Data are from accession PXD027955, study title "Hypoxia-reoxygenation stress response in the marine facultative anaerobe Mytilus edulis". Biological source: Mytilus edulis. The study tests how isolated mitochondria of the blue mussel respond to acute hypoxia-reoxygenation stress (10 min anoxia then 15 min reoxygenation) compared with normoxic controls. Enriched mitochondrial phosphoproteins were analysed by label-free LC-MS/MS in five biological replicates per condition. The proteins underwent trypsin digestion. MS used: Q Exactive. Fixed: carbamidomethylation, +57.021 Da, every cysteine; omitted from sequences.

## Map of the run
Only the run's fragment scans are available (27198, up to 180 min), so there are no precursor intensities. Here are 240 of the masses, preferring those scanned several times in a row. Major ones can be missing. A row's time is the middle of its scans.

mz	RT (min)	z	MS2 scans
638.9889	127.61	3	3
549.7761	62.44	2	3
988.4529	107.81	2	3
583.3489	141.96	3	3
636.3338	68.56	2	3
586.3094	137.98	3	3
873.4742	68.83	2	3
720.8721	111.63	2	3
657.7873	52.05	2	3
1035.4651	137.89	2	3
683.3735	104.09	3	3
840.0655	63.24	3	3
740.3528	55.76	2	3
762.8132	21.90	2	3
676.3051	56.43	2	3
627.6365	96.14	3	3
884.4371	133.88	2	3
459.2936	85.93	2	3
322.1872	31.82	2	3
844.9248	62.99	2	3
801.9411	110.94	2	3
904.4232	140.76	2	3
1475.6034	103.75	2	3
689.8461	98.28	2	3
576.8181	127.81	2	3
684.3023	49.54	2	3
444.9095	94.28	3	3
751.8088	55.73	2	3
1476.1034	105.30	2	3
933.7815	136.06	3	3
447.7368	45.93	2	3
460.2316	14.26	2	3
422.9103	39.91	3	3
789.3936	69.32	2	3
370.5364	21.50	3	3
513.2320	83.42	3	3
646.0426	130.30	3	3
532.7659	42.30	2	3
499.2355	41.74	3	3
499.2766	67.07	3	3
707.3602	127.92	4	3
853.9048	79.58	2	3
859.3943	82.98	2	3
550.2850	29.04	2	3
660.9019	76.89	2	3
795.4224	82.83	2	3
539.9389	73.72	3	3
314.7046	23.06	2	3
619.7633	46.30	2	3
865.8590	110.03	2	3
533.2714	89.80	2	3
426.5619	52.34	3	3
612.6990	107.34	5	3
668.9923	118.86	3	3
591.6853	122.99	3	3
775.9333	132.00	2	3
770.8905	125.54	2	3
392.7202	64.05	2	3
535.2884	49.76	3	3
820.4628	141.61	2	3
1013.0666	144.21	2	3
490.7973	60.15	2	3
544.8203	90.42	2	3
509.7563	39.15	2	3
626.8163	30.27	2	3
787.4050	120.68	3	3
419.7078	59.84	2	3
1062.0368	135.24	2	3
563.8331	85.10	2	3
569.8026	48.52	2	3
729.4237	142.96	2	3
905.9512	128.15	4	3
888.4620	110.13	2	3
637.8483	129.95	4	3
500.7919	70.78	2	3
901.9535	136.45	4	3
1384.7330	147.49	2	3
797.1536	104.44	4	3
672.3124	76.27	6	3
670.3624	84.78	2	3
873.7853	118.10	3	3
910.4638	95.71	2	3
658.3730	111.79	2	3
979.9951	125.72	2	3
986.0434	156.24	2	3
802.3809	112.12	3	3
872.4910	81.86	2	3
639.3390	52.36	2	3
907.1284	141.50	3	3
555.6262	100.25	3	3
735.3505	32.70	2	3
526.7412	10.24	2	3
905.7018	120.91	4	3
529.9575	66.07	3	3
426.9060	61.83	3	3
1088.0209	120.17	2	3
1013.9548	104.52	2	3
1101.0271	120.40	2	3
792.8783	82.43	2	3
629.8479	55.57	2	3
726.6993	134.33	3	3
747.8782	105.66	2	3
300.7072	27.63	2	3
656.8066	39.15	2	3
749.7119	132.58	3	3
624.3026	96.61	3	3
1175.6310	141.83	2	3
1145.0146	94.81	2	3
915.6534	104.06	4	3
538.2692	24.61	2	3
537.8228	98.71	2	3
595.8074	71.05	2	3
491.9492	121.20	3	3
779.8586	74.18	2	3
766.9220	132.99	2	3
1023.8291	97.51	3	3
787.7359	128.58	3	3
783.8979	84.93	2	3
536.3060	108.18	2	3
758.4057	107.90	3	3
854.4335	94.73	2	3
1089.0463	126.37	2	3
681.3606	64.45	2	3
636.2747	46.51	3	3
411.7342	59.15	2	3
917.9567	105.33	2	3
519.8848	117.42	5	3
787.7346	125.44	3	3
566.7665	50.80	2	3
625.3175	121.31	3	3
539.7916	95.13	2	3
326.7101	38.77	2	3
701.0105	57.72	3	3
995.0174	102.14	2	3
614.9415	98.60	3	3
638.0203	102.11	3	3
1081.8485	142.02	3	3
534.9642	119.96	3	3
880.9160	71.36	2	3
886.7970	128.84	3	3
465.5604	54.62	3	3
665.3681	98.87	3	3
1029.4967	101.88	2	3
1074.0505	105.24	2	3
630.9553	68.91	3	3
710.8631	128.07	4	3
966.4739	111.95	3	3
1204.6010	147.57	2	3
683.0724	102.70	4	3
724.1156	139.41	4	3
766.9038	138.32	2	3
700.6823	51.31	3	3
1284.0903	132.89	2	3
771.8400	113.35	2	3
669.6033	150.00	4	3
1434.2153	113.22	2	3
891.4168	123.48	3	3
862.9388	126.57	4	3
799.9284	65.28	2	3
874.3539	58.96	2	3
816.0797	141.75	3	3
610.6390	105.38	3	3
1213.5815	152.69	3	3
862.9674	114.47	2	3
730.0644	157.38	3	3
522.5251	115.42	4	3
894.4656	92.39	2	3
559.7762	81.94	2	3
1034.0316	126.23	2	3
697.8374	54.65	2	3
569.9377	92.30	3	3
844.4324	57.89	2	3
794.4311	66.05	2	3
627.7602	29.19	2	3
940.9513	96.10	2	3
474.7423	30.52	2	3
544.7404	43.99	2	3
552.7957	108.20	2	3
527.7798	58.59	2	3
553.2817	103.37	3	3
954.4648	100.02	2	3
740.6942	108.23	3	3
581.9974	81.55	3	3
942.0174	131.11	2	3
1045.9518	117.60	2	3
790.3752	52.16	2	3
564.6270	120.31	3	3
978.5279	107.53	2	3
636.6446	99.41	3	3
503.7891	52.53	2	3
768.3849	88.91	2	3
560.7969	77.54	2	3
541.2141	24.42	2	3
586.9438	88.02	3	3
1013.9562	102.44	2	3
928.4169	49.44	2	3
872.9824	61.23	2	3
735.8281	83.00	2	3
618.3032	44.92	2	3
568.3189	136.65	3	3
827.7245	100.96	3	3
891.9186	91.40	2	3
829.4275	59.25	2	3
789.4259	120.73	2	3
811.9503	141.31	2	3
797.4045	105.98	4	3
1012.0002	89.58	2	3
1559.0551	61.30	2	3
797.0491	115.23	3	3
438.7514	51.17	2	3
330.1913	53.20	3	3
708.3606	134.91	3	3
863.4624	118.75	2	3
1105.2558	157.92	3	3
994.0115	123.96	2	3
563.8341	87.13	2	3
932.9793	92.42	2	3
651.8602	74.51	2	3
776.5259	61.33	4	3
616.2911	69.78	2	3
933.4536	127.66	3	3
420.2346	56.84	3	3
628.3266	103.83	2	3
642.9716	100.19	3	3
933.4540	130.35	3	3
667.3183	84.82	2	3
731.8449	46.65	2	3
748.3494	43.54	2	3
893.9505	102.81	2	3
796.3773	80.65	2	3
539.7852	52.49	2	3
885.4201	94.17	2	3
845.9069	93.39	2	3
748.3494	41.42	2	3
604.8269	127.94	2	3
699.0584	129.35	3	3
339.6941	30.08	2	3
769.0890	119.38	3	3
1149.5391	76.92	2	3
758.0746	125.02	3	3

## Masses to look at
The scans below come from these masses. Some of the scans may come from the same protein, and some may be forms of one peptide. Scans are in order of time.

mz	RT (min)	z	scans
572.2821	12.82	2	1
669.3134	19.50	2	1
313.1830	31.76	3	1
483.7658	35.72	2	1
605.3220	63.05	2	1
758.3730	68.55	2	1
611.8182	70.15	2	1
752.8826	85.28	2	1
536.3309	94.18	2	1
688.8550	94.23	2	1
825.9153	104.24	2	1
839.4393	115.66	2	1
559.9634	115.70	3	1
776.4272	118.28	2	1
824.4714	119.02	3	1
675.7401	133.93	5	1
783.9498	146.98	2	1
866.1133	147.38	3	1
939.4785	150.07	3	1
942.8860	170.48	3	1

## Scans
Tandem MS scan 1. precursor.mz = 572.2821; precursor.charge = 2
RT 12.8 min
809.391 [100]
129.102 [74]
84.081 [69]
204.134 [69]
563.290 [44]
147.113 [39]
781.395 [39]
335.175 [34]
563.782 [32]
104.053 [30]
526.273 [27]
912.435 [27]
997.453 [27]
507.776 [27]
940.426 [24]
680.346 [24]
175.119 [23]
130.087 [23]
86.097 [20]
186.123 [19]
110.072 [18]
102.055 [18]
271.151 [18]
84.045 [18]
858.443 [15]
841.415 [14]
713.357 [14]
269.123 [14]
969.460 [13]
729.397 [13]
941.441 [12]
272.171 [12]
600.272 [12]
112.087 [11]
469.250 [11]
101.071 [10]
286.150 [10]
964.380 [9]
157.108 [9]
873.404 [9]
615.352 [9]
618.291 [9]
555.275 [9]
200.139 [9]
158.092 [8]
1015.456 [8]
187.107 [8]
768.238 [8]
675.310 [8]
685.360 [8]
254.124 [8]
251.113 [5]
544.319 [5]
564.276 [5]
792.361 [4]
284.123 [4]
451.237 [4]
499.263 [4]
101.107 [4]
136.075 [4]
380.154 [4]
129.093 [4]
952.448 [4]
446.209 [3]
Marked peaks: 147.113 [y1+] | 204.134 [y2+] | 335.175 [y3+] | 618.291 [y6+] | 675.310 [y7+] | 873.404 [y9+] | 271.151 [b2+] | 469.250 [b4+] | 526.273 [b5+] | 680.346 [b7+] | 809.391 [b8+] | 940.426 [b9+] | 997.453 [b10+] | 129.102 [y1-H2O+] | 130.087 [y1-NH3+] | 186.123 [y2-H2O+] | 187.107 [y2-NH3+] | 446.209 [y4-H2O+] | 254.124 [b2-NH3+] | 451.237 [b4-H2O+] | 792.361 [b8-NH3+] | 781.395 [a8+] | 912.435 [a9+] | 969.460 [a10+] | 284.123 [int. PGE] | 84.045 [immonium E-H2O] | 84.081 [immonium K-NH3] | 101.107 [immonium K] | 102.055 [immonium E] | 104.053 [immonium M] | 112.087 [immonium R-NH3]
Peptide: RNPTGPGEMGK (near certain, 99%)
From: GALNT (MEDL_14067, A0A8S3QRU4)

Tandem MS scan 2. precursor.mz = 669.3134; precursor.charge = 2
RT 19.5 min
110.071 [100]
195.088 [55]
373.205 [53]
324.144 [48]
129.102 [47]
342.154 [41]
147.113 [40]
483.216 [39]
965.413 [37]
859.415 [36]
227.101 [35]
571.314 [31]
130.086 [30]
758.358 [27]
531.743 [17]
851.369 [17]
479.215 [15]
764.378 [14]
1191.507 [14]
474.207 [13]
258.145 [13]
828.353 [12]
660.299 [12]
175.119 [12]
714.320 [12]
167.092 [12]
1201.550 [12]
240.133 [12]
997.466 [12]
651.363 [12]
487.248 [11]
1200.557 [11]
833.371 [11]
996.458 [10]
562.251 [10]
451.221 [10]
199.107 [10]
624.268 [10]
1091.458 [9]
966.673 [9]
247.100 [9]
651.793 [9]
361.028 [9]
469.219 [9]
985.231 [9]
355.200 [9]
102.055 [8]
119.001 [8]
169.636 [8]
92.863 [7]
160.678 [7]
Marked peaks: 147.113 [y1+] | 373.205 [y3+] | 487.248 [y4+] | 758.358 [y7+] | 859.415 [y8+] | 996.458 [y9+] | 1200.557 [y11+] | 195.088 [b2+] | 342.154 [b3+] | 479.215 [b4+] | 851.369 [b8+] | 965.413 [b9+] | 483.216 [b9++] | 531.743 [b10++] | 1191.507 [b11+] | 129.102 [y1-H2O+] | 130.086 [y1-NH3+] | 258.145 [y2-H2O+] | 355.200 [y3-H2O+] | 324.144 [b3-H2O+] | 562.251 [b5-H2O+] | 833.371 [b8-H2O+] | 474.207 [b9-H2O++] | 167.092 [a2+] | 451.221 [a4+] | 660.299 [prec-H2O++] | 199.107 [int. PE-CO] | 227.101 [int. PE] | 102.055 [immonium E] | 110.071 [immonium H] | 997.466 [y9+ M+1] | 1201.550 [y11+ M+1]
Peptide: HGFHTGVDNPEK (near certain, 99%)
From: Ubiquitin-like modifier-activating enzyme ATG7 (MEDL_31992, A0A8S3S9Q4)

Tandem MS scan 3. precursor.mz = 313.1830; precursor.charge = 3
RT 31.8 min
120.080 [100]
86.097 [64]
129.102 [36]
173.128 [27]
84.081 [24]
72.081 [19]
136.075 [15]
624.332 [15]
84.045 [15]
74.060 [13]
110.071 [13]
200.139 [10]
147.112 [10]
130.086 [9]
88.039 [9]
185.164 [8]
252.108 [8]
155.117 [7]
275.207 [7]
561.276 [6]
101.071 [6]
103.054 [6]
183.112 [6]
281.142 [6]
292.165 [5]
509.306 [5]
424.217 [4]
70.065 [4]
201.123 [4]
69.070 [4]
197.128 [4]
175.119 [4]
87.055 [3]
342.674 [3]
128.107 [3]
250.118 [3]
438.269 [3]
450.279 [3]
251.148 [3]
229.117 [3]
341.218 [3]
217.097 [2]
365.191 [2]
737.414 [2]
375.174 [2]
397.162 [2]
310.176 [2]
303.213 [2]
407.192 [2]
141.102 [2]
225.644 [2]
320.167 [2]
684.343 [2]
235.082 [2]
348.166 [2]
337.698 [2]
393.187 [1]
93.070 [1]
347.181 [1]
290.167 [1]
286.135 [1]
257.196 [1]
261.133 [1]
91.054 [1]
Marked peaks: 147.112 [y1+] | 74.060 [y1++] | 275.207 [y2+] | 438.269 [y3+] | 509.306 [y4+] | 624.332 [y5+] | 737.414 [y6+] | 201.123 [b2+] | 129.102 [y1-H2O+] | 130.086 [y1-NH3+] | 257.196 [y2-H2O+] | 183.112 [b2-H2O+] | 173.128 [a2+] | 72.081 [immonium V] | 84.081 [immonium K-NH3] | 86.097 [immonium L/I] | 88.039 [immonium D] | 136.075 [immonium Y]
Peptide: TVIDAYKK (near certain, 99%)
From: Ubiquitin-like modifier-activating enzyme ATG7 (MEDL_31992, A0A8S3S9Q4)

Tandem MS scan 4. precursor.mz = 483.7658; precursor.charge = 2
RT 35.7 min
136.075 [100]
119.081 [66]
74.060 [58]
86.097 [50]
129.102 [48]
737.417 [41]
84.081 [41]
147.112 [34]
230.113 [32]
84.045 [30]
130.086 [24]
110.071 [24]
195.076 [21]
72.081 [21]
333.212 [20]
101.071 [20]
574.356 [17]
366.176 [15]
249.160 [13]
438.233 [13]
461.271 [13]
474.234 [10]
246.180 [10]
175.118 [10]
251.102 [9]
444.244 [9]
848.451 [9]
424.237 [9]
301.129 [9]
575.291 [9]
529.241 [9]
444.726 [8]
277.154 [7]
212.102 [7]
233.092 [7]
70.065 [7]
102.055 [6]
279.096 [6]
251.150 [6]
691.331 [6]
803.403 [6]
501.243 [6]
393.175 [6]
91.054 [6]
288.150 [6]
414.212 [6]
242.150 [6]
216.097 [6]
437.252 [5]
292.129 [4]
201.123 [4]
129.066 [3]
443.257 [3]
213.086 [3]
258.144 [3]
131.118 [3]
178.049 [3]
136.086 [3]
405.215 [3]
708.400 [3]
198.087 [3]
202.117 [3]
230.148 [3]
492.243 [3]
Marked peaks: 147.112 [y1+] | 246.180 [y2+] | 333.212 [y3+] | 461.271 [y4+] | 574.356 [y5+] | 737.417 [y6+] | 230.113 [b2+] | 393.175 [b3+] | 129.102 [y1-H2O+] | 130.086 [y1-NH3+] | 443.257 [y4-H2O+] | 444.244 [y4-NH3+] | 848.451 [y7-NH3+] | 424.237 [y7-H2O++] | 212.102 [b2-H2O+] | 213.086 [b2-NH3+] | 74.060 [a1+] | 202.117 [a2+] | 198.087 [int. QS-H2O] | 216.097 [int. QS] | 242.150 [int. LQ] | 249.160 [int. YL-CO] | 277.154 [int. YL] | 292.129 [int. QY] | 405.215 [int. QYL] | 492.243 [int. YLQS] | 72.081 [immonium V] | 84.045 [immonium Q-NH3] | 84.081 [immonium K-NH3] | 86.097 [immonium L/I] | 101.071 [immonium Q] | 136.075 [immonium Y]
Peptide: TQYLQSVK (near certain, 99%)
From: Succinate dehydrogenase [ubiquinone] iron-sulfur subunit, mitochondrial (MEDL_6091, A0A8S3QA39)

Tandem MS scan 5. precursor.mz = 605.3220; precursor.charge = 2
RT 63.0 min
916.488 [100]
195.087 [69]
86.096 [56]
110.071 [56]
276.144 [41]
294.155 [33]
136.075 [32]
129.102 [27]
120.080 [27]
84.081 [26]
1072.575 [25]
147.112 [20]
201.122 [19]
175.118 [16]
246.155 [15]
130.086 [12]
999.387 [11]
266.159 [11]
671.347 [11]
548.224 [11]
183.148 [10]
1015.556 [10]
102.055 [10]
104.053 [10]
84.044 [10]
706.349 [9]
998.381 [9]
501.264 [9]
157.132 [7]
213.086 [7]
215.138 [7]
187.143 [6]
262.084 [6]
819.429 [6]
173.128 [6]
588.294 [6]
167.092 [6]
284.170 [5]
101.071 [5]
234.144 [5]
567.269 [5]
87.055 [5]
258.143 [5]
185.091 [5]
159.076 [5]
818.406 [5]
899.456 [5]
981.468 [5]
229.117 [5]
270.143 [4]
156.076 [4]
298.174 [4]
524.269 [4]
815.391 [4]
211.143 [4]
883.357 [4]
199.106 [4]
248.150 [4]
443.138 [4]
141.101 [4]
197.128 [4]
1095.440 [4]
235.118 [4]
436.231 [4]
Marked peaks: 175.118 [y1+] | 246.155 [y2+] | 706.349 [y6+] | 819.429 [y7+] | 916.488 [y8+] | 1015.556 [y9+] | 1072.575 [y10+] | 195.087 [b2+] | 294.155 [b3+] | 899.456 [y8-NH3+] | 276.144 [b3-H2O+] | 167.092 [a2+] | 266.159 [a3+] | 173.128 [int. IS-CO] | 183.148 [int. PI-CO] | 197.128 [int. VP] | 201.122 [int. IS] | 211.143 [int. PI] | 298.174 [int. PIS] | 84.044 [immonium E-H2O] | 86.096 [immonium L/I] | 102.055 [immonium E] | 104.053 [immonium M] | 110.071 [immonium H]
Peptide: HGVPISMLEAR (near certain, 99%)
From: Phosphonoacetaldehyde hydrolase (MEDL_19683, A0A8S3R7M8)

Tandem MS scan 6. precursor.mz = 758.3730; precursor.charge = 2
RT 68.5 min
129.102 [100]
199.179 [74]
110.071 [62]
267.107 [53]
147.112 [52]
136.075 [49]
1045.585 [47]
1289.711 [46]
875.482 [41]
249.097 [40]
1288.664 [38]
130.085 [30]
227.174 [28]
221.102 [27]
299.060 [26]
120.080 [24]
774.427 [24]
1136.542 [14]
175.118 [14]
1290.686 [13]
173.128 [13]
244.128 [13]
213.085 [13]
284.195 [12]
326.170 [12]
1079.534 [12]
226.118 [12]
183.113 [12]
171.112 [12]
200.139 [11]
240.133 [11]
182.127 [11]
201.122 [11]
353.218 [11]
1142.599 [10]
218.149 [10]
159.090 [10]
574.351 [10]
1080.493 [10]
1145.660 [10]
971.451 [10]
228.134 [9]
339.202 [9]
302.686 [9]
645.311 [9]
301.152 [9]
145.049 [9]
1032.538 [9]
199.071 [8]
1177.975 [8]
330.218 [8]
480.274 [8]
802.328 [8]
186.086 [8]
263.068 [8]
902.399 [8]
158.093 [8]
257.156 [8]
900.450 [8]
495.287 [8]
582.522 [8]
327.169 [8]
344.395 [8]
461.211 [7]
Marked peaks: 147.112 [y1+] | 218.149 [y2+] | 480.274 [y4+] | 1079.534 [y9+] | 1136.542 [y10+] | 267.107 [b2+] | 129.102 [y1-H2O+] | 130.085 [y1-NH3+] | 200.139 [y2-H2O+] | 201.122 [y2-NH3+] | 249.097 [b2-H2O+] | 110.071 [immonium H] | 136.075 [immonium Y]
Peptide: EHLGQQLDDYVAK (near certain, 99%)
From: GALNT (MEDL_14067, A0A8S3QRU4)

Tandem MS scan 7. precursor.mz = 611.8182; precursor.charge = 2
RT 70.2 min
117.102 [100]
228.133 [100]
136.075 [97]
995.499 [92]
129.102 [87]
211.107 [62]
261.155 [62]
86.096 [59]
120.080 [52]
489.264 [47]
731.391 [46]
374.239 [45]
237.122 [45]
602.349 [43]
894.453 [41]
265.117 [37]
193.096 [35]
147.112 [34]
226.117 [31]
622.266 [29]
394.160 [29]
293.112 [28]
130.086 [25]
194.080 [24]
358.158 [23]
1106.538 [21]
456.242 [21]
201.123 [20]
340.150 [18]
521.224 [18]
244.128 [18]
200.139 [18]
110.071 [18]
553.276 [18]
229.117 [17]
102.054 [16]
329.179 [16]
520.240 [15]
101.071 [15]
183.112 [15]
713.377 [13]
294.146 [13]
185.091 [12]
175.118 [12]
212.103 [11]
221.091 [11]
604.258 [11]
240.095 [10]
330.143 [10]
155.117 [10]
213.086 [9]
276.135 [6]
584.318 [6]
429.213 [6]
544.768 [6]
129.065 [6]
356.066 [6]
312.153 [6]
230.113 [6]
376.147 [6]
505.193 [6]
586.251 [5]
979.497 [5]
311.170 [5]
Marked peaks: 147.112 [y1+] | 261.155 [y2+] | 374.239 [y3+] | 489.264 [y4+] | 602.349 [y5+] | 731.391 [y6+] | 894.453 [y7+] | 995.499 [y8+] | 228.133 [b2+] | 329.179 [b3+] | 129.102 [y1-H2O+] | 130.086 [y1-NH3+] | 244.128 [y2-NH3+] | 713.377 [y6-H2O+] | 1106.538 [y9-NH3+] | 553.276 [y9-H2O++] | 211.107 [b2-NH3+] | 311.170 [b3-H2O+] | 312.153 [b3-NH3+] | 604.258 [b5-NH3+] | 200.139 [a2+] | 201.123 [int. LD-CO] | 212.103 [int. QT-H2O] | 229.117 [int. LD] | 230.113 [int. QT] | 237.122 [int. TY-CO] | 265.117 [int. TY] | 293.112 [int. YE] | 340.150 [int. ELD-H2O] | 358.158 [int. ELD] | 376.147 [int. TYE-H2O] | 394.160 [int. TYE] | 456.242 [int. LDLN] | 521.224 [int. YELD] | 86.096 [immonium L/I] | 101.071 [immonium Q] | 102.054 [immonium E] | 136.075 [immonium Y]
Peptide: VQTYELDLNK (near certain, 99%)
From: Succinate dehydrogenase [ubiquinone] iron-sulfur subunit, mitochondrial (MEDL_6091, A0A8S3QA39)

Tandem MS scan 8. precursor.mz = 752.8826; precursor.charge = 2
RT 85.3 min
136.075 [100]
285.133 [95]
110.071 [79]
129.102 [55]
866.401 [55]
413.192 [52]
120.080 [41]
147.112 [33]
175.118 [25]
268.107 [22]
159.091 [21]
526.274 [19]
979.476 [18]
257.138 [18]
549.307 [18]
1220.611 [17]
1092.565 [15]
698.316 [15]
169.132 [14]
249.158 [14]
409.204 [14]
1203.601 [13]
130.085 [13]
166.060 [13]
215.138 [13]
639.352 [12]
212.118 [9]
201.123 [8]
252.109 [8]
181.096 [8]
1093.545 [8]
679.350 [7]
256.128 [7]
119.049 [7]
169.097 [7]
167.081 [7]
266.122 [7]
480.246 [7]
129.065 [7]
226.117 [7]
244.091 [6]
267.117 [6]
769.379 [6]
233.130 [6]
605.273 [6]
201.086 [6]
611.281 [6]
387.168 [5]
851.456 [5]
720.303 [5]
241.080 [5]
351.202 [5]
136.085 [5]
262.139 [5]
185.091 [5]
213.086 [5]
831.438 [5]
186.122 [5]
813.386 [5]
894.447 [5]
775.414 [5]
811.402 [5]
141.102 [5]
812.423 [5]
Marked peaks: 147.112 [y1+] | 262.139 [y2+] | 409.204 [y3+] | 480.246 [y4+] | 611.281 [y5+] | 698.316 [y6+] | 866.401 [y8+] | 979.476 [y9+] | 1092.565 [y10+] | 1220.611 [y11+] | 679.350 [y12++] | 285.133 [b2+] | 413.192 [b3+] | 526.274 [b4+] | 639.352 [b5+] | 129.102 [y1-H2O+] | 130.085 [y1-NH3+] | 1203.601 [y11-NH3+] | 267.117 [b2-H2O+] | 257.138 [a2+] | 141.102 [int. PA-CO] | 169.097 [int. PA] | 256.128 [int. PAS] | 266.122 [int. HQ] | 387.168 [int. PASM] | 605.273 [int. PASMAF] | 110.071 [immonium H] | 120.080 [immonium F]
Peptide: FHQLLPASMAFDK (near certain, 99%)
From: Ubiquitin-like modifier-activating enzyme ATG7 (MEDL_31992, A0A8S3S9Q4)

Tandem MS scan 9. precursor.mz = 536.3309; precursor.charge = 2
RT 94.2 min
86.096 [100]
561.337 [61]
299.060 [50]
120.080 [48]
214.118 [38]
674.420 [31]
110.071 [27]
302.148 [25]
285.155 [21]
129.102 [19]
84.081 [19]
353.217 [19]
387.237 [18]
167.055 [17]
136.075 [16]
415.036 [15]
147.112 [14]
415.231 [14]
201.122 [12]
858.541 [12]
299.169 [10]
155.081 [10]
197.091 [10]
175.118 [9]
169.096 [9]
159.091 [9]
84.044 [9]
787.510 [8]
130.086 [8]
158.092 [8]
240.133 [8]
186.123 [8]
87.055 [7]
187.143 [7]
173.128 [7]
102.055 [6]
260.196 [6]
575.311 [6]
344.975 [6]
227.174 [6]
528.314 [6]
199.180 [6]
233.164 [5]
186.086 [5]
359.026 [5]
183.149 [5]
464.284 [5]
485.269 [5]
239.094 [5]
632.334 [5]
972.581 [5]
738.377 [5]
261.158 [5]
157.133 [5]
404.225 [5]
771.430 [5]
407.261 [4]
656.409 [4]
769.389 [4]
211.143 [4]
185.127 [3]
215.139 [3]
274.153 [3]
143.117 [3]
Marked peaks: 147.112 [y1+] | 260.196 [y2+] | 407.261 [y3+] | 464.284 [y4+] | 561.337 [y5+] | 674.420 [y6+] | 787.510 [y7+] | 858.541 [y8+] | 972.581 [y9+] | 214.118 [b2+] | 285.155 [b3+] | 129.102 [y1-H2O+] | 130.086 [y1-NH3+] | 197.091 [b2-NH3+] | 186.123 [a2+] | 155.081 [int. PG] | 157.133 [int. AI-CO] | 158.092 [int. NA-CO] | 183.149 [int. LP-CO] | 185.127 [int. AI] | 186.086 [int. NA] | 199.180 [int. IL-CO] | 211.143 [int. LP] | 227.174 [int. IL] | 233.164 [int. FI-CO] | 261.158 [int. FI] | 299.169 [int. NAI] | 302.148 [int. PGF] | 415.231 [int. LPGF] | 84.081 [immonium K-NH3] | 86.096 [immonium L/I] | 87.055 [immonium N] | 120.080 [immonium F]
Peptide: VNAILPGFIK (near certain, 99%)
From: HSD17B8 (MEDL_48375, A0A8S3TX51)

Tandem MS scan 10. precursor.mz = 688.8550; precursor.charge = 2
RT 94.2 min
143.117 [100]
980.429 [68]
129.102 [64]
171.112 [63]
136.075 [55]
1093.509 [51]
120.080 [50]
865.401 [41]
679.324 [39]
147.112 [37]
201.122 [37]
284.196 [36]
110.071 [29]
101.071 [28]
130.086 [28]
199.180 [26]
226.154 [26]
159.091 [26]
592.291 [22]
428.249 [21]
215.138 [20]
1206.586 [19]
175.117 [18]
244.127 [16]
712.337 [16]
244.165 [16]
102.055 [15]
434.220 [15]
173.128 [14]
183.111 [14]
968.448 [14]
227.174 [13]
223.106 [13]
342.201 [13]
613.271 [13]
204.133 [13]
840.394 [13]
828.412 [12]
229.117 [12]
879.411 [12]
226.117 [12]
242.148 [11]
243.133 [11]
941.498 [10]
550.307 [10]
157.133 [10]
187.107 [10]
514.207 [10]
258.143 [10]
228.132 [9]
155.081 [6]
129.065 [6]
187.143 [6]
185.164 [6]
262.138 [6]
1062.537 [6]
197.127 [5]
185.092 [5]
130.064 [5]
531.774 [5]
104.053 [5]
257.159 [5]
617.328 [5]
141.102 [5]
Marked peaks: 147.112 [y1+] | 262.138 [y2+] | 434.220 [y4+] | 592.291 [y6+] | 679.324 [y7+] | 865.401 [y8+] | 980.429 [y9+] | 1093.509 [y10+] | 1206.586 [y11+] | 171.112 [b2+] | 284.196 [b3+] | 129.102 [y1-H2O+] | 130.086 [y1-NH3+] | 244.127 [y2-H2O+] | 143.117 [a2+] | 199.180 [int. IL-CO] | 201.122 [int. LD-CO] | 227.174 [int. IL] | 229.117 [int. LD] | 342.201 [int. ILD] | 159.091 [immonium W]
Peptide: AVILDWSGTTADK (near certain, 99%)
From: Phosphonoacetaldehyde hydrolase (MEDL_19683, A0A8S3R7M8)

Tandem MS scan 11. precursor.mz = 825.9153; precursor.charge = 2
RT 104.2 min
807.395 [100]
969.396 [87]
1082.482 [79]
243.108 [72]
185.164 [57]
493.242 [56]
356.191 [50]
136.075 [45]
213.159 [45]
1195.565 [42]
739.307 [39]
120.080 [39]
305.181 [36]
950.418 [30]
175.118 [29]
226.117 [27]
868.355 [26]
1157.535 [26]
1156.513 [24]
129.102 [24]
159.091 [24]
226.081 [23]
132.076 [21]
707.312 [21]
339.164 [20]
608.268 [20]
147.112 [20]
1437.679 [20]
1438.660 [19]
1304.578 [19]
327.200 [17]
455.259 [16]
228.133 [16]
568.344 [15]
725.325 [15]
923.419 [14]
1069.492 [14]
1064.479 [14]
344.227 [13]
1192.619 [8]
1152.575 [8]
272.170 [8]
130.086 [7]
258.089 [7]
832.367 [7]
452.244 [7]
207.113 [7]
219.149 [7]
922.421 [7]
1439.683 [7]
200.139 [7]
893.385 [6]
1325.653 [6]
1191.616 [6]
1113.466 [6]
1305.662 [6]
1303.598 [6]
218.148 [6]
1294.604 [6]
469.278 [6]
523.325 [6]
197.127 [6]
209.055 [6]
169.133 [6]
Marked peaks: none
Peptide: unknown

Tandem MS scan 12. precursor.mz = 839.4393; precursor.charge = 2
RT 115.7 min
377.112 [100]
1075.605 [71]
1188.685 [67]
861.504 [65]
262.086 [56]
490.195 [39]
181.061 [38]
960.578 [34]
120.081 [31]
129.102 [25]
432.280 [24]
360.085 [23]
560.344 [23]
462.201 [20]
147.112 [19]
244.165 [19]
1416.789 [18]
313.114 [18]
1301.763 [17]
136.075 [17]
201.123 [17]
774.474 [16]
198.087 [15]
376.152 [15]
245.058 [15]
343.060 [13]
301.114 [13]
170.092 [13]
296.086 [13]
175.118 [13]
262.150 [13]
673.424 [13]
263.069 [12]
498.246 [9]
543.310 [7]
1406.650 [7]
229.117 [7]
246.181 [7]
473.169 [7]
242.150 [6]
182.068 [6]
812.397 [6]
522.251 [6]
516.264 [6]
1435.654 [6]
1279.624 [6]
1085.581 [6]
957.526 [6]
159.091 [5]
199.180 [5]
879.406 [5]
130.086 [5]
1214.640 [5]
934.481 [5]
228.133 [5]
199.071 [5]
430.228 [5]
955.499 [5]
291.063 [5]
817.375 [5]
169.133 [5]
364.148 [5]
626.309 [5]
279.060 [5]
Marked peaks: 147.112 [y1+] | 246.181 [y2+] | 432.280 [y4+] | 560.344 [y5+] | 673.424 [y6+] | 774.474 [y7+] | 861.504 [y8+] | 960.578 [y9+] | 1075.605 [y10+] | 1188.685 [y11+] | 1301.763 [y12+] | 1416.789 [y13+] | 262.086 [b2+] | 377.112 [b3+] | 490.195 [b4+] | 817.375 [b7+] | 129.102 [y1-H2O+] | 130.086 [y1-NH3+] | 543.310 [y5-NH3+] | 198.087 [b2-CH4SO+] | 245.058 [b2-NH3+] | 313.114 [b3-CH4SO+] | 360.085 [b3-NH3+] | 473.169 [b4-NH3+] | 462.201 [a4+] | 201.123 [int. DL-CO] | 229.117 [int. DL] | 242.150 [int. IQ] | 263.069 [int. M[+15.9949]D] | 376.152 [int. M[+15.9949]DL] | 430.228 [int. STIQ]
Peptide: NM[+15.9949]DLLDVSTIQSVVK (near certain, 99%)
From: Phosphonoacetaldehyde hydrolase (MEDL_19683, A0A8S3R7M8)

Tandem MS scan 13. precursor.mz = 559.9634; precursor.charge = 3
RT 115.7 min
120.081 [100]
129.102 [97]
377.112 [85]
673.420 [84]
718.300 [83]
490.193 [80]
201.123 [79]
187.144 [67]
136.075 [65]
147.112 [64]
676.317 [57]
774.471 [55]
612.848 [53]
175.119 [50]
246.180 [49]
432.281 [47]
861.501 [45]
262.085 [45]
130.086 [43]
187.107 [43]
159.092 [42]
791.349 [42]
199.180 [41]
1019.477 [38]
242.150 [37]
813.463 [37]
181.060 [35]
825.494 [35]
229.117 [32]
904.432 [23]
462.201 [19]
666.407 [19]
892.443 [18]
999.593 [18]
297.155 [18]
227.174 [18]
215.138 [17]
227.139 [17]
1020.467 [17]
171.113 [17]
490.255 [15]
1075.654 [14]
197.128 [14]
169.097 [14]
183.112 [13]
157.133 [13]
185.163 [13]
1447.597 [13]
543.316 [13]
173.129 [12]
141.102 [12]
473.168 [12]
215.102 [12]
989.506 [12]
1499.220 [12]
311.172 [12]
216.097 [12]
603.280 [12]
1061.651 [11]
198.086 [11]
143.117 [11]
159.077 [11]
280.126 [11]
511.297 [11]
Same neutral mass as scan 12, in a different charge state and at about the same time. Recurring here: scan 12's b3+, b4+, y1+, y2+, y4+, y6+, y7+ and y8+.
Marked peaks: 147.112 [y1+] | 246.180 [y2+] | 173.129 [y3++] | 432.281 [y4+] | 673.420 [y6+] | 774.471 [y7+] | 861.501 [y8+] | 262.085 [b2+] | 377.112 [b3+] | 490.193 [b4+] | 603.280 [b5+] | 718.300 [b6+] | 129.102 [y1-H2O+] | 130.086 [y1-NH3+] | 543.316 [y5-NH3+] | 198.086 [b2-CH4SO+] | 473.168 [b4-NH3+] | 462.201 [a4+]
Peptide: NM[+15.9949]DLLDVSTIQSVVK (near certain, 99%)
From: Phosphonoacetaldehyde hydrolase (MEDL_19683, A0A8S3R7M8)

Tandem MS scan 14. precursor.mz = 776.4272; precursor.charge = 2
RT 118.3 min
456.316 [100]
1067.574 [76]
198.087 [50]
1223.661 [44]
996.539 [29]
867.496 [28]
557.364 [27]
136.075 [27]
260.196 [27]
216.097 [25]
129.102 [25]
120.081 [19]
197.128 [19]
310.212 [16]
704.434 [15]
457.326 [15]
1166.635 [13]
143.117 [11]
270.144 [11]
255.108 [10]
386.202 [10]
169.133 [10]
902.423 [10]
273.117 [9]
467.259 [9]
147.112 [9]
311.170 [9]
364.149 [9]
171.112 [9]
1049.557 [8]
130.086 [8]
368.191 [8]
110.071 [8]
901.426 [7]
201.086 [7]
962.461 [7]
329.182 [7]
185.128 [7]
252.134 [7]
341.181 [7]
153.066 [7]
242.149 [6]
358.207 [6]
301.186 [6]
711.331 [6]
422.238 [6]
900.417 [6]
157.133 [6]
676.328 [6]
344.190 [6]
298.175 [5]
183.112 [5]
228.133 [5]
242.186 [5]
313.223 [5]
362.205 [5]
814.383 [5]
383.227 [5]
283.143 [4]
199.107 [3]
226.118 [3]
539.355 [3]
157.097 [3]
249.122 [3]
Marked peaks: 147.112 [y1+] | 260.196 [y2+] | 456.316 [y4+] | 557.364 [y5+] | 704.434 [y6+] | 867.496 [y7+] | 996.539 [y8+] | 1067.574 [y9+] | 1166.635 [y10+] | 1223.661 [y11+] | 216.097 [b3+] | 329.182 [b4+] | 386.202 [b5+] | 129.102 [y1-H2O+] | 130.086 [y1-NH3+] | 242.186 [y2-H2O+] | 539.355 [y5-H2O+] | 1049.557 [y9-H2O+] | 198.087 [b3-H2O+] | 311.170 [b4-H2O+] | 368.191 [b5-H2O+] | 467.259 [b6-H2O+] | 301.186 [a4+] | 358.207 [a5+] | 143.117 [int. LG-CO] | 157.097 [int. GV] | 157.133 [int. AL-CO] | 169.133 [int. PV-CO] | 171.112 [int. LG] | 185.128 [int. AL] | 197.128 [int. PV] | 199.107 [int. TP] | 201.086 [int. AE] | 228.133 [int. GVA] | 242.149 [int. ALG] | 249.122 [int. FT] | 298.175 [int. TPV] | 310.212 [int. PVL] | 364.149 [int. AEY] | 120.081 [immonium F] | 136.075 [immonium Y]
Peptide: GSALGVAEYFTPVLK (near certain, 99%)
From: Ubiquitin-like-conjugating enzyme ATG3 (MEDL_6550, A0A8S3Q4G9)

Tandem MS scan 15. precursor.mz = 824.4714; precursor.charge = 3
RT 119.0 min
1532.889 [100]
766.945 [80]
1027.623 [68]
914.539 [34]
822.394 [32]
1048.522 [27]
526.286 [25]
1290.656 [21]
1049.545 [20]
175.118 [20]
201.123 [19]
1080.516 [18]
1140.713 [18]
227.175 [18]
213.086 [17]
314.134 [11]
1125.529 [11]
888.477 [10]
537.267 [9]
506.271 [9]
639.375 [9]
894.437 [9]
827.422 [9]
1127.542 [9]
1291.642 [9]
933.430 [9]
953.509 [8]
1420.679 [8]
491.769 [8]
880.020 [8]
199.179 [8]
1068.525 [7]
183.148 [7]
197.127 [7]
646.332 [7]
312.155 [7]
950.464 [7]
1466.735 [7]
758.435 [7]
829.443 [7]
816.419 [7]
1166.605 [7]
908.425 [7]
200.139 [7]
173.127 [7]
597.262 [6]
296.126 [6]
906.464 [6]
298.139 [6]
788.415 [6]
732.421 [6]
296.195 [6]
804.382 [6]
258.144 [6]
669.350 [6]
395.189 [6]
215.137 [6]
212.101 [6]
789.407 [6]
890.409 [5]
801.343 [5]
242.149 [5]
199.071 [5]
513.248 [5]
Marked peaks: 175.118 [y1+] | 914.539 [y8+] | 1027.623 [y9+] | 1140.713 [y10+] | 1532.889 [y14+] | 766.945 [y14++] | 880.020 [y16++] | 758.435 [y14-NH3++] | 296.126 [int. PDT-H2O] | 314.134 [int. PDT] | 506.271 [int. PGTHI] | 526.286 [int. PDTVL]
Peptide: VSNPDTVLLPGTHILANNITLLR (very likely, 90%)
From: Tyrosine--tRNA ligase (MEDL_60490, A0A8S3URK9)

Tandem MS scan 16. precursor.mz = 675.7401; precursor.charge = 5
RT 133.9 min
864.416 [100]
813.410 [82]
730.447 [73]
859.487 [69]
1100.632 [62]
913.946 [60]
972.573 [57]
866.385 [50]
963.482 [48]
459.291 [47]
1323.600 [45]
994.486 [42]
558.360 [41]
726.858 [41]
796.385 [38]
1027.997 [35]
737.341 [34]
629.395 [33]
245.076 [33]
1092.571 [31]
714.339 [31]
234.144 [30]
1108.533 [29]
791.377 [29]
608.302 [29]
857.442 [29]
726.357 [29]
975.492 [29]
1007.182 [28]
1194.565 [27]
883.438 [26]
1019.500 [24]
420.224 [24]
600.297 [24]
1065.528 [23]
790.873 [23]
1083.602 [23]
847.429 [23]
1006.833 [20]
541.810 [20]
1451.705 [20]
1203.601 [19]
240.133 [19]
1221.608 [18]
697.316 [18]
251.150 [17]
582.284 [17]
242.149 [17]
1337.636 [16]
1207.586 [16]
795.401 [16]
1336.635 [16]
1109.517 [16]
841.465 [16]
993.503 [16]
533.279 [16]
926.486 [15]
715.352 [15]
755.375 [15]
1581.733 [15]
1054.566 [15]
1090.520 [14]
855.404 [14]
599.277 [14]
Marked peaks: 234.144 [y2+] | 420.224 [y3+] | 608.302 [y5+] | 737.341 [y6+] | 866.385 [y7+] | 994.486 [y8+] | 1065.528 [y9+] | 1194.565 [y10+] | 1323.600 [y11+] | 1451.705 [y12+] | 726.357 [y12++] | 790.873 [y13++] | 864.416 [y14++] | 913.946 [y15++] | 963.482 [y16++] | 1027.997 [y17++] | 1221.608 [b11+] | 855.404 [y14-H2O++] | 1019.500 [y17-NH3++] | 847.429 [b8-H2O+] | 1203.601 [b11-H2O+] | 726.858 [y12++ M+1] | 791.377 [y13++ M+1]
Peptide: LDESGILHLDQVEVVFEKEEAKEESTWSK (near certain, 99%)
From: Hypoxia up-regulated protein 1 (MEDL_67483, A0A8S3VM98)
Probably co-isolated: TLDNGVNVIQLETAVGAAIK (3+, m/z 676.05): 459.291 [y5+] | 558.360 [y6+] | 600.297 [b6+] | 629.395 [y7+] | 714.339 [b7+] | 730.447 [y8+] | 813.410 [b8+] | 859.487 [y9+] | 972.573 [y10+] | 1100.632 [y11+]

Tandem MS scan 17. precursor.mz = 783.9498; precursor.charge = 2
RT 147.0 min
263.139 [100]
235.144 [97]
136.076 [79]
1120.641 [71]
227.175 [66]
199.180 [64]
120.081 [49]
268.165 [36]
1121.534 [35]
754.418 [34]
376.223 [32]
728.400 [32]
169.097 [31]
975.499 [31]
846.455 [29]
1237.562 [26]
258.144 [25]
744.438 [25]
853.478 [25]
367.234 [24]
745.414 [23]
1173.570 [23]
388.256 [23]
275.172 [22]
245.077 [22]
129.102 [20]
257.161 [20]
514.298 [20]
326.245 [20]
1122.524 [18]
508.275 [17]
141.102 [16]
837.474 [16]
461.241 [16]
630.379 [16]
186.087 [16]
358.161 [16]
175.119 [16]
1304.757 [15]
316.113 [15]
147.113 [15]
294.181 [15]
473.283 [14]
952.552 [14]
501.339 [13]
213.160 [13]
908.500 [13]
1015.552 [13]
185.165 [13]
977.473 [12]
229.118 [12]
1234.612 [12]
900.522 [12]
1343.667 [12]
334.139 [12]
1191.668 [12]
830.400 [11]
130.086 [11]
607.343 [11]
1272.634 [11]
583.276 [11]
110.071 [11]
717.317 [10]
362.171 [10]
Marked peaks: 147.113 [y1+] | 294.181 [y2+] | 508.275 [y4+] | 607.343 [y5+] | 754.418 [y6+] | 853.478 [y7+] | 952.552 [y8+] | 1120.641 [y10+] | 1191.668 [y11+] | 1304.757 [y12+] | 263.139 [b2+] | 376.223 [b3+] | 129.102 [y1-H2O+] | 130.086 [y1-NH3+] | 235.144 [a2+] | 268.165 [int. PAV] | 362.171 [int. FVD] | 367.234 [int. PAVV] | 461.241 [int. VFVD] | 514.298 [int. PAVVF] | 120.081 [immonium F] | 136.076 [immonium Y]
Peptide: YVLAPAVVFVDVFK (near certain, 99%)
From: Phosphonoacetaldehyde hydrolase (MEDL_19683, A0A8S3R7M8)
Probably co-isolated: DAFLGSFLYEYSR (2+, m/z 784.37): 175.119 [y1+] | 334.139 [b3+] | 717.317 [y5+] | 830.400 [y6+] | 977.473 [y7+] | 1234.612 [y10+]

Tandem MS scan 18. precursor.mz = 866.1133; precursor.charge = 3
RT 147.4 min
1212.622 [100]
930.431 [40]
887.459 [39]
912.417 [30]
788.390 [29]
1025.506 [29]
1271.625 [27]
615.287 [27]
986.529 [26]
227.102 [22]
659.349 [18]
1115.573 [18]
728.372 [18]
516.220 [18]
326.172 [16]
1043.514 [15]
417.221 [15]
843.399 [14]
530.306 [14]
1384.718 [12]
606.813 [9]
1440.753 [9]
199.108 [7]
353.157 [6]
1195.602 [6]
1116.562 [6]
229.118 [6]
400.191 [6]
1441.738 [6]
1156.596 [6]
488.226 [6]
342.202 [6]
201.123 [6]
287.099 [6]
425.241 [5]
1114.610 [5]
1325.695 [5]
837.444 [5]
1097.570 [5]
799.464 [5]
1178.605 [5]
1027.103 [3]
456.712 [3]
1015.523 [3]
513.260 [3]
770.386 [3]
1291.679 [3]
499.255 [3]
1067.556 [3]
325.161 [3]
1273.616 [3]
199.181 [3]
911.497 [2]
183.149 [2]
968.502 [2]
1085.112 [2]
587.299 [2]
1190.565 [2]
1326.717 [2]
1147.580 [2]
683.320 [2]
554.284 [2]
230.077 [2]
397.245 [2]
Marked peaks: 417.221 [y3+] | 530.306 [y4+] | 659.349 [y5+] | 788.390 [y6+] | 887.459 [y7+] | 986.529 [y8+] | 1115.573 [y9+] | 1212.622 [y10+] | 606.813 [y10++] | 1325.695 [y11+] | 353.157 [b4+] | 516.220 [b5+] | 615.287 [b6+] | 728.372 [b7+] | 843.399 [b8+] | 930.431 [b9+] | 1043.514 [b10+] | 1156.596 [b11+] | 1271.625 [b12+] | 1384.718 [b13+] | 1147.580 [b21++] | 400.191 [y3-NH3+] | 770.386 [y6-H2O+] | 1195.602 [y10-NH3+] | 912.417 [b9-H2O+] | 456.712 [b9-H2O++] | 1025.506 [b10-H2O+] | 513.260 [b10-H2O++] | 325.161 [a4+] | 488.226 [a5+] | 1015.523 [a10+] | 199.108 [int. PE-CO] | 201.123 [int. SI] | 227.102 [int. PE] | 229.118 [int. ID] | 326.172 [int. DLP] | 342.202 [int. IID] | 425.241 [int. PEVV] | 554.284 [int. PEVVE] | 683.320 [int. PEVVEE]
Peptide: SGAHYVIDSIIDLPEVVEEINQR (near certain, 99%)
From: Phosphonoacetaldehyde hydrolase (MEDL_19683, A0A8S3R7M8)

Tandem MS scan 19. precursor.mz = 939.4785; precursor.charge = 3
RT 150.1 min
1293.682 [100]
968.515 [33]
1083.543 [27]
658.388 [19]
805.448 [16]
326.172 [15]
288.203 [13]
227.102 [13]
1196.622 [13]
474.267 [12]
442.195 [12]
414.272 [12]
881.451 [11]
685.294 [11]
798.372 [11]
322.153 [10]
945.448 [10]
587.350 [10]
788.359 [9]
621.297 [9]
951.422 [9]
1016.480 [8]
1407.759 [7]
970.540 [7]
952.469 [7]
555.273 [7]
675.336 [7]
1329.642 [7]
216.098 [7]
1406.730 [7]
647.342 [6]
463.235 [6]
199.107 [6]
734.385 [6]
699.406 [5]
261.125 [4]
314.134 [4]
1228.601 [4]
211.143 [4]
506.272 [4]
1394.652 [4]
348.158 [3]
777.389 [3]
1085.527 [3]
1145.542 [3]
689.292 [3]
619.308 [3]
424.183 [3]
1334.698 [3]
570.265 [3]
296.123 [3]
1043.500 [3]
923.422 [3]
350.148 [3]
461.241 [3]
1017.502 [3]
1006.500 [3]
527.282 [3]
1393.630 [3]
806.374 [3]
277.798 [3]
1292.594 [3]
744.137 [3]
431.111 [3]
Marked peaks: 288.203 [y2+] | 474.267 [y4+] | 587.350 [y5+] | 658.388 [y6+] | 805.448 [y7+] | 968.515 [y8+] | 1083.543 [y9+] | 1196.622 [y10+] | 1293.682 [y11+] | 647.342 [y11++] | 350.148 [b2+] | 463.235 [b3+] | 689.292 [b5-NH3+] | 788.359 [b6-NH3+] | 951.422 [b7-NH3+] | 322.153 [a2+] | 199.107 [int. PE-CO] | 211.143 [int. LP] | 216.098 [int. SQ] | 227.102 [int. PE] | 296.123 [int. PES-H2O] | 314.134 [int. PES] | 326.172 [int. PLD] | 442.195 [int. PESQ] | 555.273 [int. PESQL]
Peptide: WYLENVYPESQLPLDYFALGEIR via the M+1 peak (likely, 75%) or WYLENVYPESQ[+0.9840]LPLDYFALGEIR (long shot, 10%) or none of these (long shot, 15%)
From: a variant or close relative of GALNT (MEDL_14067, A0A8S3QRU4)

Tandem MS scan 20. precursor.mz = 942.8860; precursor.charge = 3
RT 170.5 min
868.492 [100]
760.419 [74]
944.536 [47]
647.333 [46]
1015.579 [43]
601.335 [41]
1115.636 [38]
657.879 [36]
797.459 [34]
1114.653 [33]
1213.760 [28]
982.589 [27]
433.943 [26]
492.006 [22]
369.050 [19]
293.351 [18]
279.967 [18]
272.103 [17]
Marked peaks: 647.333 [y6+] | 760.419 [y7+] | 944.536 [y9+] | 1015.579 [y10+] | 1114.653 [y11+]
Peptide: SVIPVVM[+15.9949]AGILAIYGLVVAALIANSIDK (toss-up, 60%) or none of these (toss-up, 40%)
From: V-type proton ATPase proteolipid subunit (MEDL_12081, A0A8S3QRE0), if the peptide is right

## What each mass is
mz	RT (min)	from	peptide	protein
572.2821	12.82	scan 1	RNPTGPGEMGK	GALNT (A0A8S3QRU4)
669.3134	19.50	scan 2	HGFHTGVDNPEK	Ubiquitin-like modifier-activating enzyme ATG7 (A0A8S3S9Q4)
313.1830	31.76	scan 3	TVIDAYKK	Ubiquitin-like modifier-activating enzyme ATG7 (A0A8S3S9Q4)
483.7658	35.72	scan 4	TQYLQSVK	Succinate dehydrogenase [ubiquinone] iron-sulfur subunit, mitochondrial (A0A8S3QA39)
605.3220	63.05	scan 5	HGVPISMLEAR	Phosphonoacetaldehyde hydrolase (A0A8S3R7M8)
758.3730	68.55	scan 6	EHLGQQLDDYVAK	GALNT (A0A8S3QRU4)
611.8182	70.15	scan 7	VQTYELDLNK	Succinate dehydrogenase [ubiquinone] iron-sulfur subunit, mitochondrial (A0A8S3QA39)
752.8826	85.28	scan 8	FHQLLPASMAFDK	Ubiquitin-like modifier-activating enzyme ATG7 (A0A8S3S9Q4)
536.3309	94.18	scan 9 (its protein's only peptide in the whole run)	VNAILPGFIK	HSD17B8 (A0A8S3TX51) (rests on one peptide)
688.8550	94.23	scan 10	AVILDWSGTTADK	Phosphonoacetaldehyde hydrolase (A0A8S3R7M8)
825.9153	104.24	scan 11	no label	-
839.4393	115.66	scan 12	NM[+15.9949]DLLDVSTIQSVVK	Phosphonoacetaldehyde hydrolase (A0A8S3R7M8)
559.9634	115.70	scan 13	NM[+15.9949]DLLDVSTIQSVVK	Phosphonoacetaldehyde hydrolase (A0A8S3R7M8)
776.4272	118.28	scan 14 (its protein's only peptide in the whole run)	GSALGVAEYFTPVLK	Ubiquitin-like-conjugating enzyme ATG3 (A0A8S3Q4G9) (rests on one peptide)
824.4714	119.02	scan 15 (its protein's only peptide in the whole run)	VSNPDTVLLPGTHILANNITLLR	Tyrosine--tRNA ligase (A0A8S3URK9) (rests on one peptide)
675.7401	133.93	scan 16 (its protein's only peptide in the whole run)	LDESGILHLDQVEVVFEKEEAKEESTWSK	Hypoxia up-regulated protein 1 (A0A8S3VM98) (rests on one peptide)
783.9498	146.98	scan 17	YVLAPAVVFVDVFK	Phosphonoacetaldehyde hydrolase (A0A8S3R7M8)
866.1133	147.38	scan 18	SGAHYVIDSIIDLPEVVEEINQR	Phosphonoacetaldehyde hydrolase (A0A8S3R7M8)
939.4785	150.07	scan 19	WYLENVYPESQLPLDYFALGEIR via the M+1 peak (uncertain)	a variant or close relative of GALNT (A0A8S3QRU4)
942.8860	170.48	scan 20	SVIPVVM[+15.9949]AGILAIYGLVVAALIANSIDK (uncertain)	V-type proton ATPase proteolipid subunit (A0A8S3QRE0), if the peptide is right

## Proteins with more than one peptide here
- Scans 1, 6 and 19: 3 peptides of GALNT (MEDL_14067, A0A8S3QRU4) or of its close relatives.
- Scans 2, 3 and 8: 3 peptides of Ubiquitin-like modifier-activating enzyme ATG7 (MEDL_31992, A0A8S3S9Q4). These scans cover residues 335-346, 448-460 and 467-474 of its 523 residues.
- Scans 4 and 7: 2 peptides of Succinate dehydrogenase [ubiquinone] iron-sulfur subunit, mitochondrial (MEDL_6091, A0A8S3QA39). These scans cover residues 56-65 and 168-175 of its 282 residues.
- Scans 5, 10, 12, 13, 17 and 18: 5 peptides of Phosphonoacetaldehyde hydrolase (MEDL_19683, A0A8S3R7M8). These scans cover residues 17-43, 45-55, 180-194 and 252-274 of its 281 residues.